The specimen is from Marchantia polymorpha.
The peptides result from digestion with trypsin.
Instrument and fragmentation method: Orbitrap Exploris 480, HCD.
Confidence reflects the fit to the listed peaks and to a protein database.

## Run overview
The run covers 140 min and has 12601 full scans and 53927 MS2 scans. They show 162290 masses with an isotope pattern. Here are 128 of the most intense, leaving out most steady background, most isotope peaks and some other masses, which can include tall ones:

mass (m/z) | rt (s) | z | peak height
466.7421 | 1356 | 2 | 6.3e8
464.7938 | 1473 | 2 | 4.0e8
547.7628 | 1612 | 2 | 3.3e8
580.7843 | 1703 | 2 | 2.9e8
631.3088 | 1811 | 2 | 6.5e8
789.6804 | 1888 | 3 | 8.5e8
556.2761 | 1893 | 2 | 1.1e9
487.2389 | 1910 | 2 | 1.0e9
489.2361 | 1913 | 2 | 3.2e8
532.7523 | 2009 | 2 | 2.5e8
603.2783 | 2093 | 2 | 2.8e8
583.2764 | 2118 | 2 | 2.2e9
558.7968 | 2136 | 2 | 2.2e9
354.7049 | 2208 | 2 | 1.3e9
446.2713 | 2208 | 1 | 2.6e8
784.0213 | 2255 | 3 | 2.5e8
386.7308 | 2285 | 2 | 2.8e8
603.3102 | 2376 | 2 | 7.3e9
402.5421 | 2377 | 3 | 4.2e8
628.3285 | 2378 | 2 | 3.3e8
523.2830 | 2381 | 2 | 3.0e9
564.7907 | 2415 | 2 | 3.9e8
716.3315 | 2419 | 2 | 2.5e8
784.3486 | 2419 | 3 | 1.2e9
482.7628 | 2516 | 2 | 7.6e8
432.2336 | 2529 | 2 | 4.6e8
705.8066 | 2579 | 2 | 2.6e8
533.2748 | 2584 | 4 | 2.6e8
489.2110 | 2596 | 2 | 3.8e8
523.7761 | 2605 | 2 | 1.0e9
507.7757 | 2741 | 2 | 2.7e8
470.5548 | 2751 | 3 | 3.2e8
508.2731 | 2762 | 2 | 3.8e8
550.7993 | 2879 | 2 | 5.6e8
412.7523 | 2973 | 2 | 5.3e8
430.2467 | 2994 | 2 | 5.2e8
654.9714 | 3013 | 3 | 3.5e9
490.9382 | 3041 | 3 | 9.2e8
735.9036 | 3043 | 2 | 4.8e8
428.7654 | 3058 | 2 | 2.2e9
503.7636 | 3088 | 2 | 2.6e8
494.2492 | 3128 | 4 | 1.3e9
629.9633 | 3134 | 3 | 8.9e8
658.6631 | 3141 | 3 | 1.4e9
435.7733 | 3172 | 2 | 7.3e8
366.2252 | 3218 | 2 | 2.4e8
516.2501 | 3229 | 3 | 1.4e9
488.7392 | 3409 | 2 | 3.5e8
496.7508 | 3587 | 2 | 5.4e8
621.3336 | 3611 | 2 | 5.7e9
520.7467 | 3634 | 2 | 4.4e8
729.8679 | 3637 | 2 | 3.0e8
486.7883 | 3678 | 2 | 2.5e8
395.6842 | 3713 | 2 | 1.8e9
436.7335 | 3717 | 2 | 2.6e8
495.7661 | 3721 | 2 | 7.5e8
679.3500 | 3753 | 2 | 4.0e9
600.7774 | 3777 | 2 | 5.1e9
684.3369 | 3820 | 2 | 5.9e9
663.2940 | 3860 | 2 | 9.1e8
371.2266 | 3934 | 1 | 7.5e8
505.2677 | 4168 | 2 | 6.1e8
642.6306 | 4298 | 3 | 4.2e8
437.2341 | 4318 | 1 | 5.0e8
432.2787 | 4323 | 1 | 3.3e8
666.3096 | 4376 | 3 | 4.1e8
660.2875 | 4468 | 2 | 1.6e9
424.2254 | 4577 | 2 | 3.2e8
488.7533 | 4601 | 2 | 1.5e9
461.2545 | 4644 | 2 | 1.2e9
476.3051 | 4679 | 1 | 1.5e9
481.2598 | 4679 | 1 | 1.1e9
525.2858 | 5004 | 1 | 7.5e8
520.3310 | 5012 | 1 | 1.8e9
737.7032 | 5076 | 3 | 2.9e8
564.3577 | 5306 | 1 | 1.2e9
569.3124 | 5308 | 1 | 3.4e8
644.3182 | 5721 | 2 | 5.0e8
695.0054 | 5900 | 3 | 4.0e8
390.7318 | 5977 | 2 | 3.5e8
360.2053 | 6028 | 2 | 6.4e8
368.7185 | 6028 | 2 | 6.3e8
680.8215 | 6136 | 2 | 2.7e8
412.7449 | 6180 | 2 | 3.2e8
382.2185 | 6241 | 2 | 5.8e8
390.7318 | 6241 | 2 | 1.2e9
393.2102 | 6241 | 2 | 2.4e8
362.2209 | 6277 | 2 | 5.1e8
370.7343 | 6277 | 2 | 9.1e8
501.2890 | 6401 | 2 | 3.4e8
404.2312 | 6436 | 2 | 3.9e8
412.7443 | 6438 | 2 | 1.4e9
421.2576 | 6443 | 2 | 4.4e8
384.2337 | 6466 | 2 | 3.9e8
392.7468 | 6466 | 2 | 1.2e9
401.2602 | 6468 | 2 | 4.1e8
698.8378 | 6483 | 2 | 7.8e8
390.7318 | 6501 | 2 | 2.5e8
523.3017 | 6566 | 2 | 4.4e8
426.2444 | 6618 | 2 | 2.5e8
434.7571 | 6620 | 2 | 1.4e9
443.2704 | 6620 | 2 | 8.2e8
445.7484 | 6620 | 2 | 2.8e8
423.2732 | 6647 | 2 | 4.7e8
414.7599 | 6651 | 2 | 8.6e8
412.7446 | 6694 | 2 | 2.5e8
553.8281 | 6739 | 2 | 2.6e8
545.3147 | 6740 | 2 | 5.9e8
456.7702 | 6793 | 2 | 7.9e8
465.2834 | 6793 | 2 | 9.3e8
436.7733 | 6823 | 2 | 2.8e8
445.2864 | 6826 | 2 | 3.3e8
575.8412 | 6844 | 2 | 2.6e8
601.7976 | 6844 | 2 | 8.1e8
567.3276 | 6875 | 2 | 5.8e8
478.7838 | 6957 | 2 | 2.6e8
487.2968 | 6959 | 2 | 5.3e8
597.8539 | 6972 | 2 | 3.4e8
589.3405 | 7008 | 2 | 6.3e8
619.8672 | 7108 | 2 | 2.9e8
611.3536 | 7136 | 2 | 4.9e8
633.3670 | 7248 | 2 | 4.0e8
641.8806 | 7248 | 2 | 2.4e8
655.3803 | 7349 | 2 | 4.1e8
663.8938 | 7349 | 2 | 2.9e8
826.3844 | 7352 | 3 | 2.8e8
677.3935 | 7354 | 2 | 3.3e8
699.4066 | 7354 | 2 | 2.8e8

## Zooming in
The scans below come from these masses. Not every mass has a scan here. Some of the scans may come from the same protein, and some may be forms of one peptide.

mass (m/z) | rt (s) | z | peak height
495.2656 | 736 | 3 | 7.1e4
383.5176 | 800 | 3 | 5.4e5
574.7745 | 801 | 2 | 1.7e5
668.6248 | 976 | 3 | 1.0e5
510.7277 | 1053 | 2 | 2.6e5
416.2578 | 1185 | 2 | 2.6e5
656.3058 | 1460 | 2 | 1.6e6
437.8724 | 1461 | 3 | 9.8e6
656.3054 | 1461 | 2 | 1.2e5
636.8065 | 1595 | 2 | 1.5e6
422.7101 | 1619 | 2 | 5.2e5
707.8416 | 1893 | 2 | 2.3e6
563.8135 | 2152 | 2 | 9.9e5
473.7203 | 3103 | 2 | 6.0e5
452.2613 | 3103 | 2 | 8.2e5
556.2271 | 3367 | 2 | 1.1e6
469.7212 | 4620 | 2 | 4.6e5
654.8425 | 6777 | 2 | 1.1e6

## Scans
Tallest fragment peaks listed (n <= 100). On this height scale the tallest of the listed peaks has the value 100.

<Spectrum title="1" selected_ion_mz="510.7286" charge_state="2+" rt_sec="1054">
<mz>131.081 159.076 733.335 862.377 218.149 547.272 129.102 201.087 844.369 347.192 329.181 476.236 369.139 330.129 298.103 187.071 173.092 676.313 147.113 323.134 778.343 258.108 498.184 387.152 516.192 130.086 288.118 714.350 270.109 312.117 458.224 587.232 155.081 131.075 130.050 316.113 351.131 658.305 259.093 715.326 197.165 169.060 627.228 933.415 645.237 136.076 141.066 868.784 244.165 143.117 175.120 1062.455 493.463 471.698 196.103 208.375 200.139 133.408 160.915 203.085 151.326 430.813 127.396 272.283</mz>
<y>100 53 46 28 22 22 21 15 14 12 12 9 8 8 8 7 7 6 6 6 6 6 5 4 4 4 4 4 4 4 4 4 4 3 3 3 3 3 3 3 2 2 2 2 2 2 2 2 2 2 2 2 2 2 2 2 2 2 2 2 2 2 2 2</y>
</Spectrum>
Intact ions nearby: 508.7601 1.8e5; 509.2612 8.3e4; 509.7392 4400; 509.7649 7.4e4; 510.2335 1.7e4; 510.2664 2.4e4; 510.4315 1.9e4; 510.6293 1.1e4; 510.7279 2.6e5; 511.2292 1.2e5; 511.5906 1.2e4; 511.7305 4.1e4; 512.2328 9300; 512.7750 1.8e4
Best hit: SAEGEAEEAK
Confidence in the match: 0.99
Other contenders: -
Protein: Fructose-bisphosphate aldolase (AXG93_4542s1060, A0A176W271)
Fragment assignments:
m/z 129.102: y(1)-H2O
m/z 130.086: y(1)-NH3
m/z 131.081: a(2)
m/z 141.066: b(2)-H2O
m/z 147.113: y(1)
m/z 159.076: b(2)
m/z 169.060: internal EG-H2O
m/z 173.092: internal AE-CO
m/z 187.071: internal EG
m/z 200.139: y(2)-H2O
m/z 201.087: internal AE
m/z 218.149: y(2)
m/z 258.108: internal AEG
m/z 259.093: internal EE
m/z 270.109: b(3)-H2O
m/z 288.118: b(3)
m/z 298.103: internal EGE-H2O
m/z 312.117: internal EAE-H2O
m/z 316.113: internal EGE
m/z 329.181: y(3)-H2O
m/z 330.129: internal EAE
m/z 347.192: y(3)
m/z 387.152: internal AEGE
m/z 458.224: y(4)-H2O
m/z 476.236: y(4)
m/z 547.272: y(5)
m/z 658.305: y(6)-H2O
m/z 676.313: y(6)
m/z 715.326: y(7)-H2O
m/z 733.335: y(7)
m/z 844.369: y(8)-H2O
m/z 862.377: y(8)
m/z 933.415: y(9)

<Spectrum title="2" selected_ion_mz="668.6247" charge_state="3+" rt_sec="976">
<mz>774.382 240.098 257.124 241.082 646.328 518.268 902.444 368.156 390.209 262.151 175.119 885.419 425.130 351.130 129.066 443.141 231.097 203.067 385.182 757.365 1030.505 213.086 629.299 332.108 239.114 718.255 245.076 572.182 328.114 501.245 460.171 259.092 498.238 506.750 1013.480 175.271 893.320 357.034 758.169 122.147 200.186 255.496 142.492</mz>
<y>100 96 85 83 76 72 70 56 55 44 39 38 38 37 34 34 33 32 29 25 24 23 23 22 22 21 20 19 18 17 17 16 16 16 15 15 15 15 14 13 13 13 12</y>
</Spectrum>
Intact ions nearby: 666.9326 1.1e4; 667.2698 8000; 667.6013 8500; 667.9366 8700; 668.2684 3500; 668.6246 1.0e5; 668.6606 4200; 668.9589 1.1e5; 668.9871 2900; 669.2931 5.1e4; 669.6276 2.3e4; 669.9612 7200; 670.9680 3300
Best hit: EESDEQQQQQQQQQSR
Confidence in the match: 0.99
Other contenders: -
Protein: Uncharacterized protein (AXG93_4079s1090, A0A176VT82)
Fragment assignments:
m/z 175.119: y(1)
m/z 203.067: internal SD
m/z 231.097: a(2)
m/z 241.082: b(2)-H2O
m/z 245.076: internal DE
m/z 257.124: internal QQ
m/z 259.092: b(2)
m/z 262.151: y(2)
m/z 328.114: b(3)-H2O
m/z 332.108: internal ESD
m/z 385.182: internal QQQ
m/z 390.209: y(3)
m/z 443.141: b(4)-H2O
m/z 460.171: internal SDEQ
m/z 501.245: y(4)-NH3
m/z 506.750: y(8)-H2O 2+
m/z 518.268: y(4)
m/z 572.182: b(5)-H2O
m/z 629.299: y(5)-NH3
m/z 646.328: y(5)
m/z 718.255: b(6)
m/z 757.365: y(6)-NH3
m/z 774.382: y(6)
m/z 885.419: y(7)-NH3
m/z 902.444: y(7)
m/z 1013.480: y(8)-NH3
m/z 1030.505: y(8)

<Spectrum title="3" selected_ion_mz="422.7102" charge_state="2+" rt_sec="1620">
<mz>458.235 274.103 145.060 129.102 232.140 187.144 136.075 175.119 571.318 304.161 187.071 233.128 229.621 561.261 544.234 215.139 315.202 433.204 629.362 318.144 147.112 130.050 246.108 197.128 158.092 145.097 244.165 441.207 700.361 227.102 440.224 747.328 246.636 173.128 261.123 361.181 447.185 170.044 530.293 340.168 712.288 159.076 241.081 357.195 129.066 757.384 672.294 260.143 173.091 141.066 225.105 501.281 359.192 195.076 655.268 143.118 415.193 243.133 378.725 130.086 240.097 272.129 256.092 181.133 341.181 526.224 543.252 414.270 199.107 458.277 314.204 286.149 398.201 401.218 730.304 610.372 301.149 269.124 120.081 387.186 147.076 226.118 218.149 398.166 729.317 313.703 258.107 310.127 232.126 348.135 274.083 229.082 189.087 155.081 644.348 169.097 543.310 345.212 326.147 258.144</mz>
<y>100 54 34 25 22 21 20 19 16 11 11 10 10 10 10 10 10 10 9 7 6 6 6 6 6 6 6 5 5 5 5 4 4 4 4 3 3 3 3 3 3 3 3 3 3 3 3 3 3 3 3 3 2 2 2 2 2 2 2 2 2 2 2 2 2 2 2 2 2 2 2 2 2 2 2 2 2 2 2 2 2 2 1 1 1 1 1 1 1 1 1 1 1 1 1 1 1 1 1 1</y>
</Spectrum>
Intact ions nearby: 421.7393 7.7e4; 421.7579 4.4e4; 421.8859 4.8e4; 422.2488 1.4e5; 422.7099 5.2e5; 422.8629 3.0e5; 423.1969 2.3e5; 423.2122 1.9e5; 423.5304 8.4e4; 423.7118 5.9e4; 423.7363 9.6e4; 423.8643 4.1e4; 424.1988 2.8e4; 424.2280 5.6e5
Best hit: SGEIPEGR
Confidence in the match: 0.99
Other contenders: -
Protein: Uncharacterized protein (AXG93_4079s1090, A0A176VT82)
Fragment assignments:
m/z 145.060: b(2)
m/z 158.092: y(1)-NH3
m/z 159.076: internal GE-CO
m/z 175.119: y(1)
m/z 187.071: internal GE
m/z 199.107: internal PE-CO
m/z 215.139: internal EI-CO
m/z 227.102: internal PE
m/z 229.621: y(4) 2+
m/z 232.140: y(2)
m/z 243.133: internal EI
m/z 246.108: a(3)
m/z 256.092: b(3)-H2O
m/z 274.103: b(3)
m/z 359.192: a(4)
m/z 361.181: y(3)
m/z 387.186: b(4)
m/z 440.224: y(4)-H2O
m/z 441.207: y(4)-NH3
m/z 458.235: y(4)
m/z 571.318: y(5)
m/z 700.361: y(6)
m/z 757.384: y(7)

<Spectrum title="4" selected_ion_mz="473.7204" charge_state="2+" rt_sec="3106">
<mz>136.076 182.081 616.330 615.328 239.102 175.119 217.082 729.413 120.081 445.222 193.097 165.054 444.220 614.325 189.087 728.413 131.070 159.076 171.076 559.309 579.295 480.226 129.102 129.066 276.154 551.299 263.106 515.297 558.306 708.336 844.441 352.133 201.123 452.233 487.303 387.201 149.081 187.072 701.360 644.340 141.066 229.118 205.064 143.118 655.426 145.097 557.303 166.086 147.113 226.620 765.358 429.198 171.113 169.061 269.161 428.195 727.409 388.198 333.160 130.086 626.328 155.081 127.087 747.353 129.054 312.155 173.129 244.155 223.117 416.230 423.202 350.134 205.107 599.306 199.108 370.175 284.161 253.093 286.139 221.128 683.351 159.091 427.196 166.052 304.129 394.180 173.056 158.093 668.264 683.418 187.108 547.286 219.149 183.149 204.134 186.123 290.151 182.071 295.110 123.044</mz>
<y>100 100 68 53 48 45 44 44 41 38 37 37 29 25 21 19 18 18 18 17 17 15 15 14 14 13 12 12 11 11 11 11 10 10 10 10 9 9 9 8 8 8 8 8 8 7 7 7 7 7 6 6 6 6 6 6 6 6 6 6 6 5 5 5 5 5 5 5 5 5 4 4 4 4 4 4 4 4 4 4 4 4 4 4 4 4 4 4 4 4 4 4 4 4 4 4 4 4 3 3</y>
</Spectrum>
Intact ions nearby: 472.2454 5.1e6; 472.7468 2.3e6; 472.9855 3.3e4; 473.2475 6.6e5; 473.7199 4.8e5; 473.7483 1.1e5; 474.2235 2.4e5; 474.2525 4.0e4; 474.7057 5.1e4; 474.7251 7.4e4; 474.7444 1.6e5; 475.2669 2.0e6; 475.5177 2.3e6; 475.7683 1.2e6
Best hit: KGM(ox)FVEGY
Confidence in the match: 0.99
Other contenders: -
Protein: Fructose-bisphosphate aldolase (AXG93_4542s1060, A0A176W271)
Fragment assignments:
m/z 120.081: immonium F
m/z 136.076: immonium Y
m/z 182.081: y(1)
m/z 186.123: b(2)
m/z 239.102: y(2)
m/z 269.161: b(3)-CH4SO
m/z 286.139: internal VEG
m/z 290.151: b(5) 2+
m/z 333.160: b(3)
m/z 350.134: y(3)-H2O
m/z 352.133: internal GM(ox)F
m/z 394.180: internal M(ox)FV
m/z 416.230: b(4)-CH4SO
m/z 452.233: a(4)
m/z 480.226: b(4)
m/z 515.297: b(5)-CH4SO
m/z 551.299: a(5)
m/z 579.295: b(5)
m/z 644.340: b(6)-CH4SO
m/z 701.360: b(7)-CH4SO
m/z 708.336: b(6)
m/z 747.353: b(7)-H2O
m/z 765.358: b(7)

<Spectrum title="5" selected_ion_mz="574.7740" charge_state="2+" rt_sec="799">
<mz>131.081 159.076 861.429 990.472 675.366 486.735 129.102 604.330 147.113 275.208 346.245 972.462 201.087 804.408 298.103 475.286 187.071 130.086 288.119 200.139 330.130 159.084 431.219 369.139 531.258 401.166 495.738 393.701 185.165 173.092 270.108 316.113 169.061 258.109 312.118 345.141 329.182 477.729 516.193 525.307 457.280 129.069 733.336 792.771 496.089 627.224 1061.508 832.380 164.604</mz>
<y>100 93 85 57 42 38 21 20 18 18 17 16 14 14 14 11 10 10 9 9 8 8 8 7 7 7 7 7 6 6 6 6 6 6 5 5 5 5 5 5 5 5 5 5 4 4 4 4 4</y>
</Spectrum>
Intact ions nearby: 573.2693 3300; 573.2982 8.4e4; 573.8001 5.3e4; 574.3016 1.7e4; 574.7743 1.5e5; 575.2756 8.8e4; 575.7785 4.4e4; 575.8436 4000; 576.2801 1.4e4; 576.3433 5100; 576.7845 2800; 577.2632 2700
Compared with scan 1, the neutral mass is about 128.09 Da heavier. Recurring here: scan 1's b(2), b(3) and y(1). Moved by the same mass: scan 1's y(2) to 346.245 (y(3) here), y(3) to 475.286 (y(4) here), y(4) to 604.330 (y(5) here), y(5) to 675.366 (y(6) here), y(6) to 804.408 (y(7) here).
Best hit: SAEGEAEEAKK
Confidence in the match: 0.99
Other contenders: -
Protein: Fructose-bisphosphate aldolase (AXG93_4542s1060, A0A176W271)
Fragment assignments:
m/z 129.102: y(1)-H2O
m/z 130.086: y(1)-NH3
m/z 131.081: a(2)
m/z 147.113: y(1)
m/z 159.076: b(2)
m/z 169.061: internal EG-H2O
m/z 173.092: internal AE-CO
m/z 187.071: internal EG
m/z 200.139: internal AK
m/z 201.087: internal AE
m/z 258.109: internal AEG
m/z 270.108: b(3)-H2O
m/z 275.208: y(2)
m/z 288.119: b(3)
m/z 298.103: internal EGE-H2O
m/z 312.118: internal EAE-H2O
m/z 316.113: internal EGE
m/z 329.182: y(6)-H2O 2+
m/z 330.130: internal EAE
m/z 345.141: b(4)
m/z 346.245: y(3)
m/z 393.701: y(7)-H2O 2+
m/z 401.166: internal AEEA
m/z 431.219: y(8) 2+
m/z 457.280: y(4)-H2O
m/z 475.286: y(4)
m/z 486.735: y(9)-H2O 2+
m/z 495.738: y(9) 2+
m/z 531.258: y(10) 2+
m/z 604.330: y(5)
m/z 675.366: y(6)
m/z 804.408: y(7)
m/z 861.429: y(8)
m/z 972.462: y(9)-H2O
m/z 990.472: y(9)
m/z 1061.508: y(10)

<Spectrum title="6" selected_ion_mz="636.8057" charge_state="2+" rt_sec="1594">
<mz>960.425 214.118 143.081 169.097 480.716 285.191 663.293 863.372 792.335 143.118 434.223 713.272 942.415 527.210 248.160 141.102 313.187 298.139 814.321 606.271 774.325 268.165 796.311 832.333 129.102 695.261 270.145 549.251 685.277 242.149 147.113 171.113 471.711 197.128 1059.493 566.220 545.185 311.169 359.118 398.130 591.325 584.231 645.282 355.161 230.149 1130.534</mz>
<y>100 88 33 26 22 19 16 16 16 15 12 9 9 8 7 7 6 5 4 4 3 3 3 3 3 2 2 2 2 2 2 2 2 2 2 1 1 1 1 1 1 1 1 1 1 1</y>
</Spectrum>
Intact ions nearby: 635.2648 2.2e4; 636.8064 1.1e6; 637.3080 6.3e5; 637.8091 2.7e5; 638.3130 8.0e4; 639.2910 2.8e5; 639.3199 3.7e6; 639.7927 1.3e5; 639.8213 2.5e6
Best hit: AAAVPAEGGDGETK
Confidence in the match: 0.99
Other contenders: -
Protein: Lysine--tRNA ligase (AXG93_1862s1350, A0A176W7Y4)
Fragment assignments:
m/z 129.102: y(1)-H2O
m/z 141.102: internal PA-CO
m/z 143.081: b(2)
m/z 143.118: internal AV-CO
m/z 147.113: y(1)
m/z 169.097: internal PA
m/z 171.113: internal AV
m/z 197.128: internal VP
m/z 214.118: b(3)
m/z 230.149: y(2)-H2O
m/z 242.149: internal AAV
m/z 248.160: y(2)
m/z 268.165: internal AVP
m/z 285.191: a(4)
m/z 298.139: internal PAE
m/z 313.187: b(4)
m/z 355.161: internal PAEG
m/z 359.118: internal EGGD
m/z 434.223: y(4)
m/z 471.711: y(10)-H2O 2+
m/z 480.716: y(10) 2+
m/z 527.210: internal PAEGGD
m/z 549.251: y(5)
m/z 606.271: y(6)
m/z 645.282: y(7)-H2O
m/z 663.293: y(7)
m/z 774.325: y(8)-H2O
m/z 792.335: y(8)
m/z 863.372: y(9)
m/z 942.415: y(10)-H2O
m/z 960.425: y(10)
m/z 1059.493: y(11)
m/z 1130.534: y(12)

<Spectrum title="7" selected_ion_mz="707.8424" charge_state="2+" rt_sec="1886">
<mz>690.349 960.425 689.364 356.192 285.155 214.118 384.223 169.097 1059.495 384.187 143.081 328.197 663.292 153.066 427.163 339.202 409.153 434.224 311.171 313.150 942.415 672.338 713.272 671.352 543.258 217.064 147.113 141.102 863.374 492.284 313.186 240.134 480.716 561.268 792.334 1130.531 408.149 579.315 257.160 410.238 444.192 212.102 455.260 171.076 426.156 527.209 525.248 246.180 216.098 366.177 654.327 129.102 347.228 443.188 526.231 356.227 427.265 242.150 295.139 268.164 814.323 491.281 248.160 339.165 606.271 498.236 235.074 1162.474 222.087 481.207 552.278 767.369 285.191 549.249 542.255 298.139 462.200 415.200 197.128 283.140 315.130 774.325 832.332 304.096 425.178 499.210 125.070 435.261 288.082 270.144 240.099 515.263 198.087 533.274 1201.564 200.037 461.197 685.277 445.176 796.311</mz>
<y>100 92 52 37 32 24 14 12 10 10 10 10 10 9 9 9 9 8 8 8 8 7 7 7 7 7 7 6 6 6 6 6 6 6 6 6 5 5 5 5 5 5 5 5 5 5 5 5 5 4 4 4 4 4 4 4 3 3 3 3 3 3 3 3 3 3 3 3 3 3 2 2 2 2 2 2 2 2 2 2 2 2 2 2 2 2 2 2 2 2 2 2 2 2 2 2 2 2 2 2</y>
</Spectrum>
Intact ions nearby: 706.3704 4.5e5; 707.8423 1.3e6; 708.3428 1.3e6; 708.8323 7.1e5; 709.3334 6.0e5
Relative to scan 6, the neutral mass is about 142.07 Da heavier. Shared peaks include scan 6's y(6), y(7), y(8), y(9), y(10), y(10) 2+, y(11) and y(12). Moved by the same mass: that scan's b(4) to 455.260 (b(6) here).
Best hit: AAAAAVPAEGGDGETK
Confidence in the match: 0.99
Other contenders: -
Protein: Lysine--tRNA ligase (AXG93_1862s1350, A0A176W7Y4)
Fragment assignments:
m/z 125.070: b(2)-H2O
m/z 129.102: y(1)-H2O
m/z 143.081: b(2)
m/z 147.113: y(1)
m/z 214.118: b(3)
m/z 242.150: internal AAV
m/z 248.160: y(2)
m/z 257.160: a(4)
m/z 268.164: internal AVP
m/z 285.155: b(4)
m/z 298.139: internal PAE
m/z 313.186: internal AAAV
m/z 315.130: internal AEGG
m/z 328.197: a(5)
m/z 339.202: internal AAVP
m/z 356.192: b(5)
m/z 427.265: a(6)
m/z 434.224: y(4)
m/z 455.260: b(6)
m/z 480.716: y(10) 2+
m/z 527.209: internal PAEGGD
m/z 549.249: y(5)
m/z 606.271: y(6)
m/z 663.292: y(7)
m/z 774.325: y(8)-H2O
m/z 792.334: y(8)
m/z 863.374: y(9)
m/z 942.415: y(10)-H2O
m/z 960.425: y(10)
m/z 1059.495: y(11)
m/z 1130.531: y(12)
m/z 1201.564: y(13)

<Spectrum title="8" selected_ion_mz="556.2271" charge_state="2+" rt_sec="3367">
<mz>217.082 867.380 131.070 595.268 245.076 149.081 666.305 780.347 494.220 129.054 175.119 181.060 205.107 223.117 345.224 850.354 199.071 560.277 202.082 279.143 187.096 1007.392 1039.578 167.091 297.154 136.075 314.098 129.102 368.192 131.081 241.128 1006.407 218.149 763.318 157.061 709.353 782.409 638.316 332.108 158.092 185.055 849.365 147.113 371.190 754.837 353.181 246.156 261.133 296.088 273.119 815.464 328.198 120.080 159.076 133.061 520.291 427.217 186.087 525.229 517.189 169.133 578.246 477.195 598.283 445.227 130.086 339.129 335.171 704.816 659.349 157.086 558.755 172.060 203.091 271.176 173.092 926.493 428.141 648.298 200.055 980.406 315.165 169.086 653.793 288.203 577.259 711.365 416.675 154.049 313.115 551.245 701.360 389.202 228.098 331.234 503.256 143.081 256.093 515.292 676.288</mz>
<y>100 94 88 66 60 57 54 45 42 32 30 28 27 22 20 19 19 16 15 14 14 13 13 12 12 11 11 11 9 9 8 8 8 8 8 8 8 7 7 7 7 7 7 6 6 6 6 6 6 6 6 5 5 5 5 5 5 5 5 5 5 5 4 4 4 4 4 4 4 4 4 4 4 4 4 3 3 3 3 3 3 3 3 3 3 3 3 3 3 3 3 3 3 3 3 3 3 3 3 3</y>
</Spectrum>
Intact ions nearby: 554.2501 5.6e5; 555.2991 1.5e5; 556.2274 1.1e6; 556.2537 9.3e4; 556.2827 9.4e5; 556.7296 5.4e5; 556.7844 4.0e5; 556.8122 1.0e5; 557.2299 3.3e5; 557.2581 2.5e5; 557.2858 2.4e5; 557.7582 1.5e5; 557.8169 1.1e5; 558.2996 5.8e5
Best hit: DESNATC(mmts)GLR
Confidence in the match: 0.99
Other contenders: -
Protein: Fructose-bisphosphate aldolase (AXG93_4542s1060, A0A176W271)
Fragment assignments:
m/z 158.092: y(1)-NH3
m/z 173.092: internal AT
m/z 175.119: y(1)
m/z 186.087: internal NA
m/z 202.082: internal SN
m/z 217.082: a(2)
m/z 245.076: b(2)
m/z 271.176: y(2)-NH3
m/z 273.119: internal SNA
m/z 288.203: y(2)
m/z 314.098: b(3)-H2O
m/z 328.198: y(3)-NH3
m/z 332.108: b(3)
m/z 345.224: y(3)
m/z 428.141: b(4)-H2O
m/z 477.195: y(4)-NH3
m/z 494.220: y(4)
m/z 517.189: b(5)
m/z 577.259: y(5)-H2O
m/z 578.246: y(5)-NH3
m/z 595.268: y(5)
m/z 648.298: y(6)-H2O
m/z 666.305: y(6)
m/z 763.318: y(7)-NH3
m/z 780.347: y(7)
m/z 849.365: y(8)-H2O
m/z 850.354: y(8)-NH3
m/z 867.380: y(8)

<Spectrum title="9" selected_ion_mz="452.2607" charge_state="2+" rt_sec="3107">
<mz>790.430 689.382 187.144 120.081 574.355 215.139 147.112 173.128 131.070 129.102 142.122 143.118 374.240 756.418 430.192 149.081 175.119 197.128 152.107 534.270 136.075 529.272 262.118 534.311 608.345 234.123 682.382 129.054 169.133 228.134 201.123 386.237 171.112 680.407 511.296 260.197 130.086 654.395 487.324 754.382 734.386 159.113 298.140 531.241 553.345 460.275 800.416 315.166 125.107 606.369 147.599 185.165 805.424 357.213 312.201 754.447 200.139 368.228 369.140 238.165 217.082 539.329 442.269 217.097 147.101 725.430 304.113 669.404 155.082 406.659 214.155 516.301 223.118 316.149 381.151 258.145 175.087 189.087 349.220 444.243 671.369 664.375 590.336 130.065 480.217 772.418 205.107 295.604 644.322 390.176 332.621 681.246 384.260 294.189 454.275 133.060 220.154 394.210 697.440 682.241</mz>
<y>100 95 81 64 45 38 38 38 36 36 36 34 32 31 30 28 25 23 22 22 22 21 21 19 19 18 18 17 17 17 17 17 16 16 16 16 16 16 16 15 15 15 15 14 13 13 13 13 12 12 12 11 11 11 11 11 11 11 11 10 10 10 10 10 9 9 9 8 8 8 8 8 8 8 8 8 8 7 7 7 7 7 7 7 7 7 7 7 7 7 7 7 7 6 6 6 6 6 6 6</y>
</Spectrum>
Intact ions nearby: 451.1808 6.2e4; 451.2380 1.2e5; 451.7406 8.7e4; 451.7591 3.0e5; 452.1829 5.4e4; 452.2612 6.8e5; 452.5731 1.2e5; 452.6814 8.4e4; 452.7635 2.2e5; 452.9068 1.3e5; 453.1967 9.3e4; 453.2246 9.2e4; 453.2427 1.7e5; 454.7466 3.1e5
Best hit: LTDSLNIK
Confidence in the match: 0.99
Other contenders: -
Protein: Lysine--tRNA ligase (AXG93_1862s1350, A0A176W7Y4)
Fragment assignments:
m/z 129.102: y(1)-H2O
m/z 130.086: y(1)-NH3
m/z 147.112: y(1)
m/z 187.144: a(2)
m/z 197.128: b(2)-H2O
m/z 215.139: b(2)
m/z 260.197: y(2)
m/z 298.140: internal DSL-H2O
m/z 304.113: internal TDS
m/z 315.166: internal SLN
m/z 316.149: internal DSL
m/z 357.213: y(3)-NH3
m/z 374.240: y(3)
m/z 430.192: internal DSLN
m/z 487.324: y(4)
m/z 574.355: y(5)
m/z 644.322: b(6)
m/z 671.369: y(6)-H2O
m/z 689.382: y(6)
m/z 772.418: y(7)-H2O
m/z 790.430: y(7)

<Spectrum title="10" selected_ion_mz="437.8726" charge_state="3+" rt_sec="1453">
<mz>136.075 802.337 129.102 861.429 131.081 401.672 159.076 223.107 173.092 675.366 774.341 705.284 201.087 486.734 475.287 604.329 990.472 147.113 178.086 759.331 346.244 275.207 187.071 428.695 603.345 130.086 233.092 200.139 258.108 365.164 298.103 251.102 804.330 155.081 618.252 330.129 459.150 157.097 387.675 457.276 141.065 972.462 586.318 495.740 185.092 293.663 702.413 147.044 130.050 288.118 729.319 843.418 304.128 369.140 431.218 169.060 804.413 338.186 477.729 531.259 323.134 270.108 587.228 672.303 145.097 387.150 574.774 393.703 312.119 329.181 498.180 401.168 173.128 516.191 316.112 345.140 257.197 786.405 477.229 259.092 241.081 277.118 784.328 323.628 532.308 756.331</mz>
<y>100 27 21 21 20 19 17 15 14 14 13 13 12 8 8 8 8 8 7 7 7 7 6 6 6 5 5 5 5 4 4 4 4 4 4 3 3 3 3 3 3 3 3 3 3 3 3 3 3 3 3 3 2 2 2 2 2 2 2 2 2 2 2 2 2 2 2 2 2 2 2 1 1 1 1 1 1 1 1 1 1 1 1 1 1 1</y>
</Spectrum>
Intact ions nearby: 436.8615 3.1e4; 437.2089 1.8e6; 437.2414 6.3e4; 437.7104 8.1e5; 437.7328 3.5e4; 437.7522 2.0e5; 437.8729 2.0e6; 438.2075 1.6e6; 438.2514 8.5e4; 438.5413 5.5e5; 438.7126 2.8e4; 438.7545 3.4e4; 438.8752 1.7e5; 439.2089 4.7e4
Relative to scan 5, this peptide measures about 163.06 Da heavier. Recurring here: that scan's y(5), y(6), y(7), y(8), y(8) 2+, y(9), y(9) 2+ and y(10) 2+.
Best hit: YSAEGEAEEAKK
Confidence in the match: 0.99
Other contenders: -
Protein: Fructose-bisphosphate aldolase (AXG93_4542s1060, A0A176W271)
Fragment assignments:
m/z 129.102: y(1)-H2O
m/z 130.086: y(1)-NH3
m/z 131.081: internal SA-CO
m/z 136.075: immonium Y
m/z 141.065: internal SA-H2O
m/z 147.113: y(1)
m/z 159.076: internal SA
m/z 169.060: internal EG-H2O
m/z 173.092: internal AE-CO
m/z 187.071: internal EG
m/z 200.139: internal AK
m/z 201.087: internal AE
m/z 223.107: a(2)
m/z 233.092: b(2)-H2O
m/z 241.081: internal EE-H2O
m/z 251.102: b(2)
m/z 257.197: y(2)-H2O
m/z 258.108: internal AEG
m/z 259.092: internal EE
m/z 270.108: internal SAE-H2O
m/z 275.207: y(2)
m/z 288.118: internal SAE
m/z 293.663: y(5)-H2O 2+
m/z 298.103: internal EGE-H2O
m/z 304.128: b(3)-H2O
m/z 312.119: internal EAE-H2O
m/z 316.112: internal EGE
m/z 329.181: y(6)-H2O 2+
m/z 330.129: internal EAE
m/z 338.186: y(6) 2+
m/z 345.140: internal SAEG
m/z 346.244: y(3)
m/z 387.150: internal AEGE
m/z 393.703: y(7)-H2O 2+
m/z 401.168: internal AEEA
m/z 431.218: y(8) 2+
m/z 457.276: y(4)-H2O
m/z 475.287: y(4)
m/z 486.734: y(9)-H2O 2+
m/z 495.740: y(9) 2+
m/z 531.259: y(10) 2+
m/z 574.774: y(11) 2+
m/z 586.318: y(5)-H2O
m/z 604.329: y(5)
m/z 675.366: y(6)
m/z 786.405: y(7)-H2O
m/z 804.413: y(7)
m/z 843.418: y(8)-H2O
m/z 861.429: y(8)
m/z 972.462: y(9)-H2O
m/z 990.472: y(9)

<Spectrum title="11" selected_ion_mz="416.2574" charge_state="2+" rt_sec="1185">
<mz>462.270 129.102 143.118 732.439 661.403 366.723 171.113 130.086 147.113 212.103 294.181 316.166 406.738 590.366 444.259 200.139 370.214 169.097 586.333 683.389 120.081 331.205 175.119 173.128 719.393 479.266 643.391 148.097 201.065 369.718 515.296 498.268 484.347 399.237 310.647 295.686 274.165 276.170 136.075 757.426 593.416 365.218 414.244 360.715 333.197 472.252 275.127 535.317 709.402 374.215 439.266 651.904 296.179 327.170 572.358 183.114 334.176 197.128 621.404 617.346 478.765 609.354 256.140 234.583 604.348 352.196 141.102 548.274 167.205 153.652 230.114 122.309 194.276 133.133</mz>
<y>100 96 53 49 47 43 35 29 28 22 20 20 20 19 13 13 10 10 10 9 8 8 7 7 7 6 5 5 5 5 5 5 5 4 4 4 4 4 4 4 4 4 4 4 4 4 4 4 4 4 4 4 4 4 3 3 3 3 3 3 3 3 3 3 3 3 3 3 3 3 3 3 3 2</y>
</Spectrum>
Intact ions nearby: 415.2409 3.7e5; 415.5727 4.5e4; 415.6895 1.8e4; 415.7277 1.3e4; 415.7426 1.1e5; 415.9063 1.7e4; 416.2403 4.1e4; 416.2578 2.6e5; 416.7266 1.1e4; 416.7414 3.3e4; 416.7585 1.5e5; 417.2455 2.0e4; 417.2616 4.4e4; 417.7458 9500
Best hit: VAAKPAFK
Confidence in the match: 0.99
Other contenders: -
Protein: Chlorophyll a-b binding protein, chloroplastic (AXG93_3457s1140, A0A176VZD6)
Fragment assignments:
m/z 120.081: immonium F
m/z 129.102: y(1)-H2O
m/z 130.086: y(1)-NH3
m/z 141.102: internal PA-CO
m/z 143.118: a(2)
m/z 147.113: y(1)
m/z 169.097: internal PA
m/z 171.113: b(2)
m/z 200.139: internal AK
m/z 276.170: y(2)-H2O
m/z 294.181: y(2)
m/z 295.686: y(5) 2+
m/z 316.166: internal PAF
m/z 331.205: y(6) 2+
m/z 365.218: y(3)
m/z 366.723: y(7) 2+
m/z 444.259: y(4)-H2O
m/z 462.270: y(4)
m/z 590.366: y(5)
m/z 661.403: y(6)
m/z 732.439: y(7)

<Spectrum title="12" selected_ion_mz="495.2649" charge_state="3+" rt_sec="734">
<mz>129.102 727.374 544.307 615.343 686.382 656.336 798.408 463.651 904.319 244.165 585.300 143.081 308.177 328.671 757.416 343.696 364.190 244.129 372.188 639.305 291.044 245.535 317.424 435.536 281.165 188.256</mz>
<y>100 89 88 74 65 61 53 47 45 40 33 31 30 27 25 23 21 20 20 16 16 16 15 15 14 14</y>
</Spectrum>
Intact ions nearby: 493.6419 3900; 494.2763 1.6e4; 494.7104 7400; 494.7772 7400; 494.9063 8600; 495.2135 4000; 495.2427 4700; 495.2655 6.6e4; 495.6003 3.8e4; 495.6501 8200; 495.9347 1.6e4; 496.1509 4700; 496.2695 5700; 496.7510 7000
Best hit: KQQAEAAAAAGDKPK
Confidence in the match: 0.99
Other contenders: -
Protein: Lysine--tRNA ligase (AXG93_1862s1350, A0A176W7Y4)
Fragment assignments:
m/z 129.102: y(1)-H2O
m/z 143.081: internal AA
m/z 244.129: internal DK
m/z 244.165: y(2)
m/z 308.177: y(6) 2+
m/z 328.671: b(6) 2+
m/z 343.696: y(7) 2+
m/z 364.190: b(7) 2+
m/z 372.188: internal AGDK
m/z 544.307: y(5)
m/z 585.300: b(5)
m/z 615.343: y(6)
m/z 639.305: b(6)-NH3
m/z 656.336: b(6)
m/z 686.382: y(7)
m/z 727.374: b(7)
m/z 757.416: y(8)
m/z 798.408: b(8)

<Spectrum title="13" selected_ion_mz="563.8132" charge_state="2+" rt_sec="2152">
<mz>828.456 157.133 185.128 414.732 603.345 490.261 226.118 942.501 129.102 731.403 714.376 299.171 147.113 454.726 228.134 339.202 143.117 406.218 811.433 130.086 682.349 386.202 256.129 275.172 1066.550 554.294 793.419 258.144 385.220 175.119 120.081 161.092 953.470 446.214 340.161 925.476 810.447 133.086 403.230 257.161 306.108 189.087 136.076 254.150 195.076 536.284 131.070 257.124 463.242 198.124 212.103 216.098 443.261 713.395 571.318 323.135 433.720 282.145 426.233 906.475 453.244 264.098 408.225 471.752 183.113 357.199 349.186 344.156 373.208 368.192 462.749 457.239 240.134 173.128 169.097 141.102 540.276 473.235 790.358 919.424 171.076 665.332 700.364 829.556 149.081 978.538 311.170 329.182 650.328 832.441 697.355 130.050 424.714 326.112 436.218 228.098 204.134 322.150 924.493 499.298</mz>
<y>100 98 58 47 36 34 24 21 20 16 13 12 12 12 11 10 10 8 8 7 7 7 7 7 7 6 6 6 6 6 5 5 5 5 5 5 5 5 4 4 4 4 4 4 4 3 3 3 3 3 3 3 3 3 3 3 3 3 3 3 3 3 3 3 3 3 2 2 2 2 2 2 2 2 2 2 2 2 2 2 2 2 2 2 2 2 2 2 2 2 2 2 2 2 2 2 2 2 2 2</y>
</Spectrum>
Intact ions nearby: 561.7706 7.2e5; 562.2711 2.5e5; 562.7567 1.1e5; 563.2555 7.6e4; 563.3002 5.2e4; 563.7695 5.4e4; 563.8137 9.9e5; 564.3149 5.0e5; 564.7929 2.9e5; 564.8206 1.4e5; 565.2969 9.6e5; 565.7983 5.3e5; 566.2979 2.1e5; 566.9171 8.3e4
Best hit: ALNPQLSQQK
Confidence in the match: 0.99
Other contenders: -
Protein: Uncharacterized protein (AXG93_4079s1090, A0A176VT82)
Fragment assignments:
m/z 129.102: y(1)-H2O
m/z 130.086: y(1)-NH3
m/z 147.113: y(1)
m/z 157.133: a(2)
m/z 185.128: b(2)
m/z 198.124: internal PQ-CO
m/z 212.103: internal NP
m/z 216.098: internal SQ
m/z 226.118: internal PQ
m/z 228.134: internal LN
m/z 257.124: internal QQ
m/z 257.161: y(2)-H2O
m/z 258.144: y(2)-NH3
m/z 275.172: y(2)
m/z 282.145: b(3)-NH3
m/z 299.171: b(3)
m/z 311.170: internal QLS-H2O
m/z 329.182: internal QLS
m/z 339.202: internal PQL
m/z 340.161: internal NPQ
m/z 344.156: internal SQQ
m/z 357.199: y(6)-H2O 2+
m/z 385.220: y(3)-H2O
m/z 386.202: y(3)-NH3
m/z 403.230: y(3)
m/z 406.218: y(7)-NH3 2+
m/z 414.732: y(7) 2+
m/z 426.233: internal PQLS
m/z 453.244: internal LNPQ
m/z 457.239: internal QLSQ
m/z 462.749: y(8)-H2O 2+
m/z 463.242: y(8)-NH3 2+
m/z 471.752: y(8) 2+
m/z 473.235: y(4)-NH3
m/z 490.261: y(4)
m/z 554.294: internal PQLSQ
m/z 603.345: y(5)
m/z 682.349: internal PQLSQQ
m/z 713.395: y(6)-H2O
m/z 714.376: y(6)-NH3
m/z 731.403: y(6)
m/z 810.447: y(7)-H2O
m/z 811.433: y(7)-NH3
m/z 828.456: y(7)
m/z 924.493: y(8)-H2O
m/z 925.476: y(8)-NH3
m/z 942.501: y(8)

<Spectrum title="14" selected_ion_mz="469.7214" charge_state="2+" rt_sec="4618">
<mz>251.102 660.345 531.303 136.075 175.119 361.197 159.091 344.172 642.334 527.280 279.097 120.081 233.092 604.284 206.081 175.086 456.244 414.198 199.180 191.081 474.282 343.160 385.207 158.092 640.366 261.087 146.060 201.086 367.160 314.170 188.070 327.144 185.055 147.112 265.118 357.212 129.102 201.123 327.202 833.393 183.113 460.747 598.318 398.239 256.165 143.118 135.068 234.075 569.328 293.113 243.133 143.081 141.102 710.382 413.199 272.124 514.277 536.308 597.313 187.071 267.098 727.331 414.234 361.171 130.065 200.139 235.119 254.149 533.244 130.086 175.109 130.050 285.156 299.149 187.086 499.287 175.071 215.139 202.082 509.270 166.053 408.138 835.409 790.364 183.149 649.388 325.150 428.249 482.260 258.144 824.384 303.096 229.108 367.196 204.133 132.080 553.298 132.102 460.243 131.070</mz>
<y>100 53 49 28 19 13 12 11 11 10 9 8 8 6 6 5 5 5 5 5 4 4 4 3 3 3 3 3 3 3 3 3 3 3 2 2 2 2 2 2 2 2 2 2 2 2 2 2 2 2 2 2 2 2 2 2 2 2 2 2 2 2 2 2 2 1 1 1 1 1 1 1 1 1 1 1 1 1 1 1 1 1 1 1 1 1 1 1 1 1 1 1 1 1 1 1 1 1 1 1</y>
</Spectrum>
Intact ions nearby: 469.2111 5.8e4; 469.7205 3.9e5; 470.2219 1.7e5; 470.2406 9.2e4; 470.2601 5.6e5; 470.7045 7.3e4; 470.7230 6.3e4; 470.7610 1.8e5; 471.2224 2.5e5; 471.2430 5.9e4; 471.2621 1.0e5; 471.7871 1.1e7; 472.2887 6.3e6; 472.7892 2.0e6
Best hit: DYEGIWR
Confidence in the match: 0.98
Other contenders: -
Protein: Uncharacterized protein (AXG93_4079s1090, A0A176VT82)
Fragment assignments:
m/z 136.075: immonium Y
m/z 158.092: y(1)-NH3
m/z 159.091: immonium W
m/z 175.119: y(1)
m/z 187.071: internal EG
m/z 251.102: a(2)
m/z 261.087: b(2)-H2O
m/z 265.118: internal YE-CO
m/z 279.097: b(2)
m/z 293.113: internal YE
m/z 344.172: y(2)-NH3
m/z 361.197: y(2)
m/z 408.138: b(3)
m/z 474.282: y(3)
m/z 514.277: y(4)-NH3
m/z 531.303: y(4)
m/z 642.334: y(5)-H2O
m/z 660.345: y(5)

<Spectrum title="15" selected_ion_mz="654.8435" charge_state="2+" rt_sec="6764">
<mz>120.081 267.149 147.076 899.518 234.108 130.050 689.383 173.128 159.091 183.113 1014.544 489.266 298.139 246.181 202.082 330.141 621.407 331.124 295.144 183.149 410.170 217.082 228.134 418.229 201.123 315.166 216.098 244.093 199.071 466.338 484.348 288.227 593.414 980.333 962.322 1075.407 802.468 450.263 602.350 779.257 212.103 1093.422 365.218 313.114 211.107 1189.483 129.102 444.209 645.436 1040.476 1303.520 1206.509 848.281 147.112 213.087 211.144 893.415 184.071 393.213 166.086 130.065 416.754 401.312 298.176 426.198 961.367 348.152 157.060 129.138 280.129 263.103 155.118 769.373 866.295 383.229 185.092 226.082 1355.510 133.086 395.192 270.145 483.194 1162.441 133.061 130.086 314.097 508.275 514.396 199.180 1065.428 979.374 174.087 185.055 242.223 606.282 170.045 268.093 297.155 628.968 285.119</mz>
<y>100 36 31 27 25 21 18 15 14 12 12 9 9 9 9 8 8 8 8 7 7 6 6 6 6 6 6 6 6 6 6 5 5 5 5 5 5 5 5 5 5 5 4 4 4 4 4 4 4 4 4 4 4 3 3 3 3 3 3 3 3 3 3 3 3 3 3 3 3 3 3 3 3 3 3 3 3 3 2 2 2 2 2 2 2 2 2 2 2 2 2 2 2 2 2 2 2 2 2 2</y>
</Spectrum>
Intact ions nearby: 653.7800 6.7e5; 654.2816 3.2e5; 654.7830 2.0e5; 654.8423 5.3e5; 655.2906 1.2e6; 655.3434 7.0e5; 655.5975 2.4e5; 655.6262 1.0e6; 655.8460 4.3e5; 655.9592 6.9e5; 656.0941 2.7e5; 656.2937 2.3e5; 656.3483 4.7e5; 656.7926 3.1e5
Best hit: FFDPLSLAGDVK
Confidence in the match: 0.99
Other contenders: -
Protein: Chlorophyll a-b binding protein, chloroplastic (AXG93_3457s1140, A0A176VZD6)
Fragment assignments:
m/z 120.081: immonium F
m/z 129.102: y(1)-H2O
m/z 130.086: y(1)-NH3
m/z 147.112: y(1)
m/z 244.093: internal AGD
m/z 246.181: y(2)
m/z 267.149: a(2)
m/z 295.144: b(2)
m/z 298.176: internal PLS
m/z 410.170: b(3)
m/z 418.229: y(4)
m/z 450.263: y(9) 2+
m/z 489.266: y(5)
m/z 602.350: y(6)
m/z 689.383: y(7)
m/z 802.468: y(8)
m/z 899.518: y(9)
m/z 1014.544: y(10)

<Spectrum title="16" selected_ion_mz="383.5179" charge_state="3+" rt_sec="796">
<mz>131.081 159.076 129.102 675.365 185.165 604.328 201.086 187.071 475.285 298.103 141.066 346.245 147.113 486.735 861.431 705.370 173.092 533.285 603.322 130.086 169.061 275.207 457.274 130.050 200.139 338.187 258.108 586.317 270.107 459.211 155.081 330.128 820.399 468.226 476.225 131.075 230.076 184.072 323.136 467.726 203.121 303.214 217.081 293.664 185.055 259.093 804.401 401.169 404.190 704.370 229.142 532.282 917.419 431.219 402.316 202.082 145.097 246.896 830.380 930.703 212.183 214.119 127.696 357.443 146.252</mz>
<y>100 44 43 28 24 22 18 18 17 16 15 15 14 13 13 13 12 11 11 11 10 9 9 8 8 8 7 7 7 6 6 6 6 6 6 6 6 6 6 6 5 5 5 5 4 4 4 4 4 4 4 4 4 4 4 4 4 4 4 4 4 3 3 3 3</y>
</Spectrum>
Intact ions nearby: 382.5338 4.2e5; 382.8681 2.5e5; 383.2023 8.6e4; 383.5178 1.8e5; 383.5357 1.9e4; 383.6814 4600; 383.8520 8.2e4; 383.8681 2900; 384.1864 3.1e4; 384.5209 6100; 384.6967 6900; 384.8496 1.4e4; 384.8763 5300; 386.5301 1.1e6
The same neutral mass as scan 5, at another charge and at about the same time. Recurring here: scan 5's y(2), y(3), y(4), y(5), y(6), y(7), y(8) and y(8) 2+.
Best hit: SAEGEAEEAKK
Confidence in the match: 0.99
Other contenders: -
Protein: Fructose-bisphosphate aldolase (AXG93_4542s1060, A0A176W271)
Fragment assignments:
m/z 129.102: y(1)-H2O
m/z 130.086: y(1)-NH3
m/z 131.081: a(2)
m/z 141.066: b(2)-H2O
m/z 147.113: y(1)
m/z 159.076: b(2)
m/z 169.061: internal EG-H2O
m/z 173.092: internal AE-CO
m/z 187.071: internal EG
m/z 200.139: internal AK
m/z 201.086: internal AE
m/z 229.142: y(4)-H2O 2+
m/z 258.108: internal AEG
m/z 259.093: internal EE
m/z 270.107: b(3)-H2O
m/z 275.207: y(2)
m/z 293.664: y(5)-H2O 2+
m/z 330.128: internal EAE
m/z 338.187: y(6) 2+
m/z 346.245: y(3)
m/z 401.169: internal AEEA
m/z 431.219: y(8) 2+
m/z 457.274: y(4)-H2O
m/z 475.285: y(4)
m/z 486.735: y(9)-H2O 2+
m/z 586.317: y(5)-H2O
m/z 604.328: y(5)
m/z 675.365: y(6)
m/z 804.401: y(7)
m/z 861.431: y(8)

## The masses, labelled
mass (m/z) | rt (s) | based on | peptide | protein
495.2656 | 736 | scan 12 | KQQAEAAAAAGDKPK | Lysine--tRNA ligase (A0A176W7Y4)
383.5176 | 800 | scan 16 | SAEGEAEEAKK | Fructose-bisphosphate aldolase (A0A176W271)
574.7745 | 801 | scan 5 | SAEGEAEEAKK | Fructose-bisphosphate aldolase (A0A176W271)
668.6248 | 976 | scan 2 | EESDEQQQQQQQQQSR | Uncharacterized protein (A0A176VT82)
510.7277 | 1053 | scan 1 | SAEGEAEEAK | Fructose-bisphosphate aldolase (A0A176W271)
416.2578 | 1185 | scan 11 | VAAKPAFK | Chlorophyll a-b binding protein, chloroplastic (A0A176VZD6)
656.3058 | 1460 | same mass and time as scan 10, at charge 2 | YSAEGEAEEAKK | Fructose-bisphosphate aldolase (A0A176W271)
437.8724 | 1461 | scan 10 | YSAEGEAEEAKK | Fructose-bisphosphate aldolase (A0A176W271)
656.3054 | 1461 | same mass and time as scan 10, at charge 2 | YSAEGEAEEAKK | Fructose-bisphosphate aldolase (A0A176W271)
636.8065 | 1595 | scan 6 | AAAVPAEGGDGETK | Lysine--tRNA ligase (A0A176W7Y4)
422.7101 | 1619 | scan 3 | SGEIPEGR | Uncharacterized protein (A0A176VT82)
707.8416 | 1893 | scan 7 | AAAAAVPAEGGDGETK | Lysine--tRNA ligase (A0A176W7Y4)
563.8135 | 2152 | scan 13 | ALNPQLSQQK | Uncharacterized protein (A0A176VT82)
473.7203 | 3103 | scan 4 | KGM(ox)FVEGY | Fructose-bisphosphate aldolase (A0A176W271)
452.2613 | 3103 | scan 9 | LTDSLNIK | Lysine--tRNA ligase (A0A176W7Y4)
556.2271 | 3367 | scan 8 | DESNATC(mmts)GLR | Fructose-bisphosphate aldolase (A0A176W271)
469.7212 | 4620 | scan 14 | DYEGIWR | Uncharacterized protein (A0A176VT82)
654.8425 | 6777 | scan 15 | FFDPLSLAGDVK | Chlorophyll a-b binding protein, chloroplastic (A0A176VZD6)

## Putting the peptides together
- Scans 1, 4, 5, 8, 10 and 16: 5 peptides of Fructose-bisphosphate aldolase (AXG93_4542s1060, A0A176W271). These scans cover residues 73-82 and 378-396 of its 398 residues.
- Scans 2, 3, 13 and 14: 4 peptides of Uncharacterized protein (AXG93_4079s1090, A0A176VT82). These scans cover residues 139-145, 225-234 and 317-340 of its 500 residues.
- Scans 6, 7, 9 and 12: 4 peptides of Lysine--tRNA ligase (AXG93_1862s1350, A0A176W7Y4). These scans cover residues 16-31, 54-68 and 596-603 of its 626 residues.
- Scans 11 and 15: 2 peptides of Chlorophyll a-b binding protein, chloroplastic (AXG93_3457s1140, A0A176VZD6). These scans cover residues 52-59 and 210-221 of its 269 residues.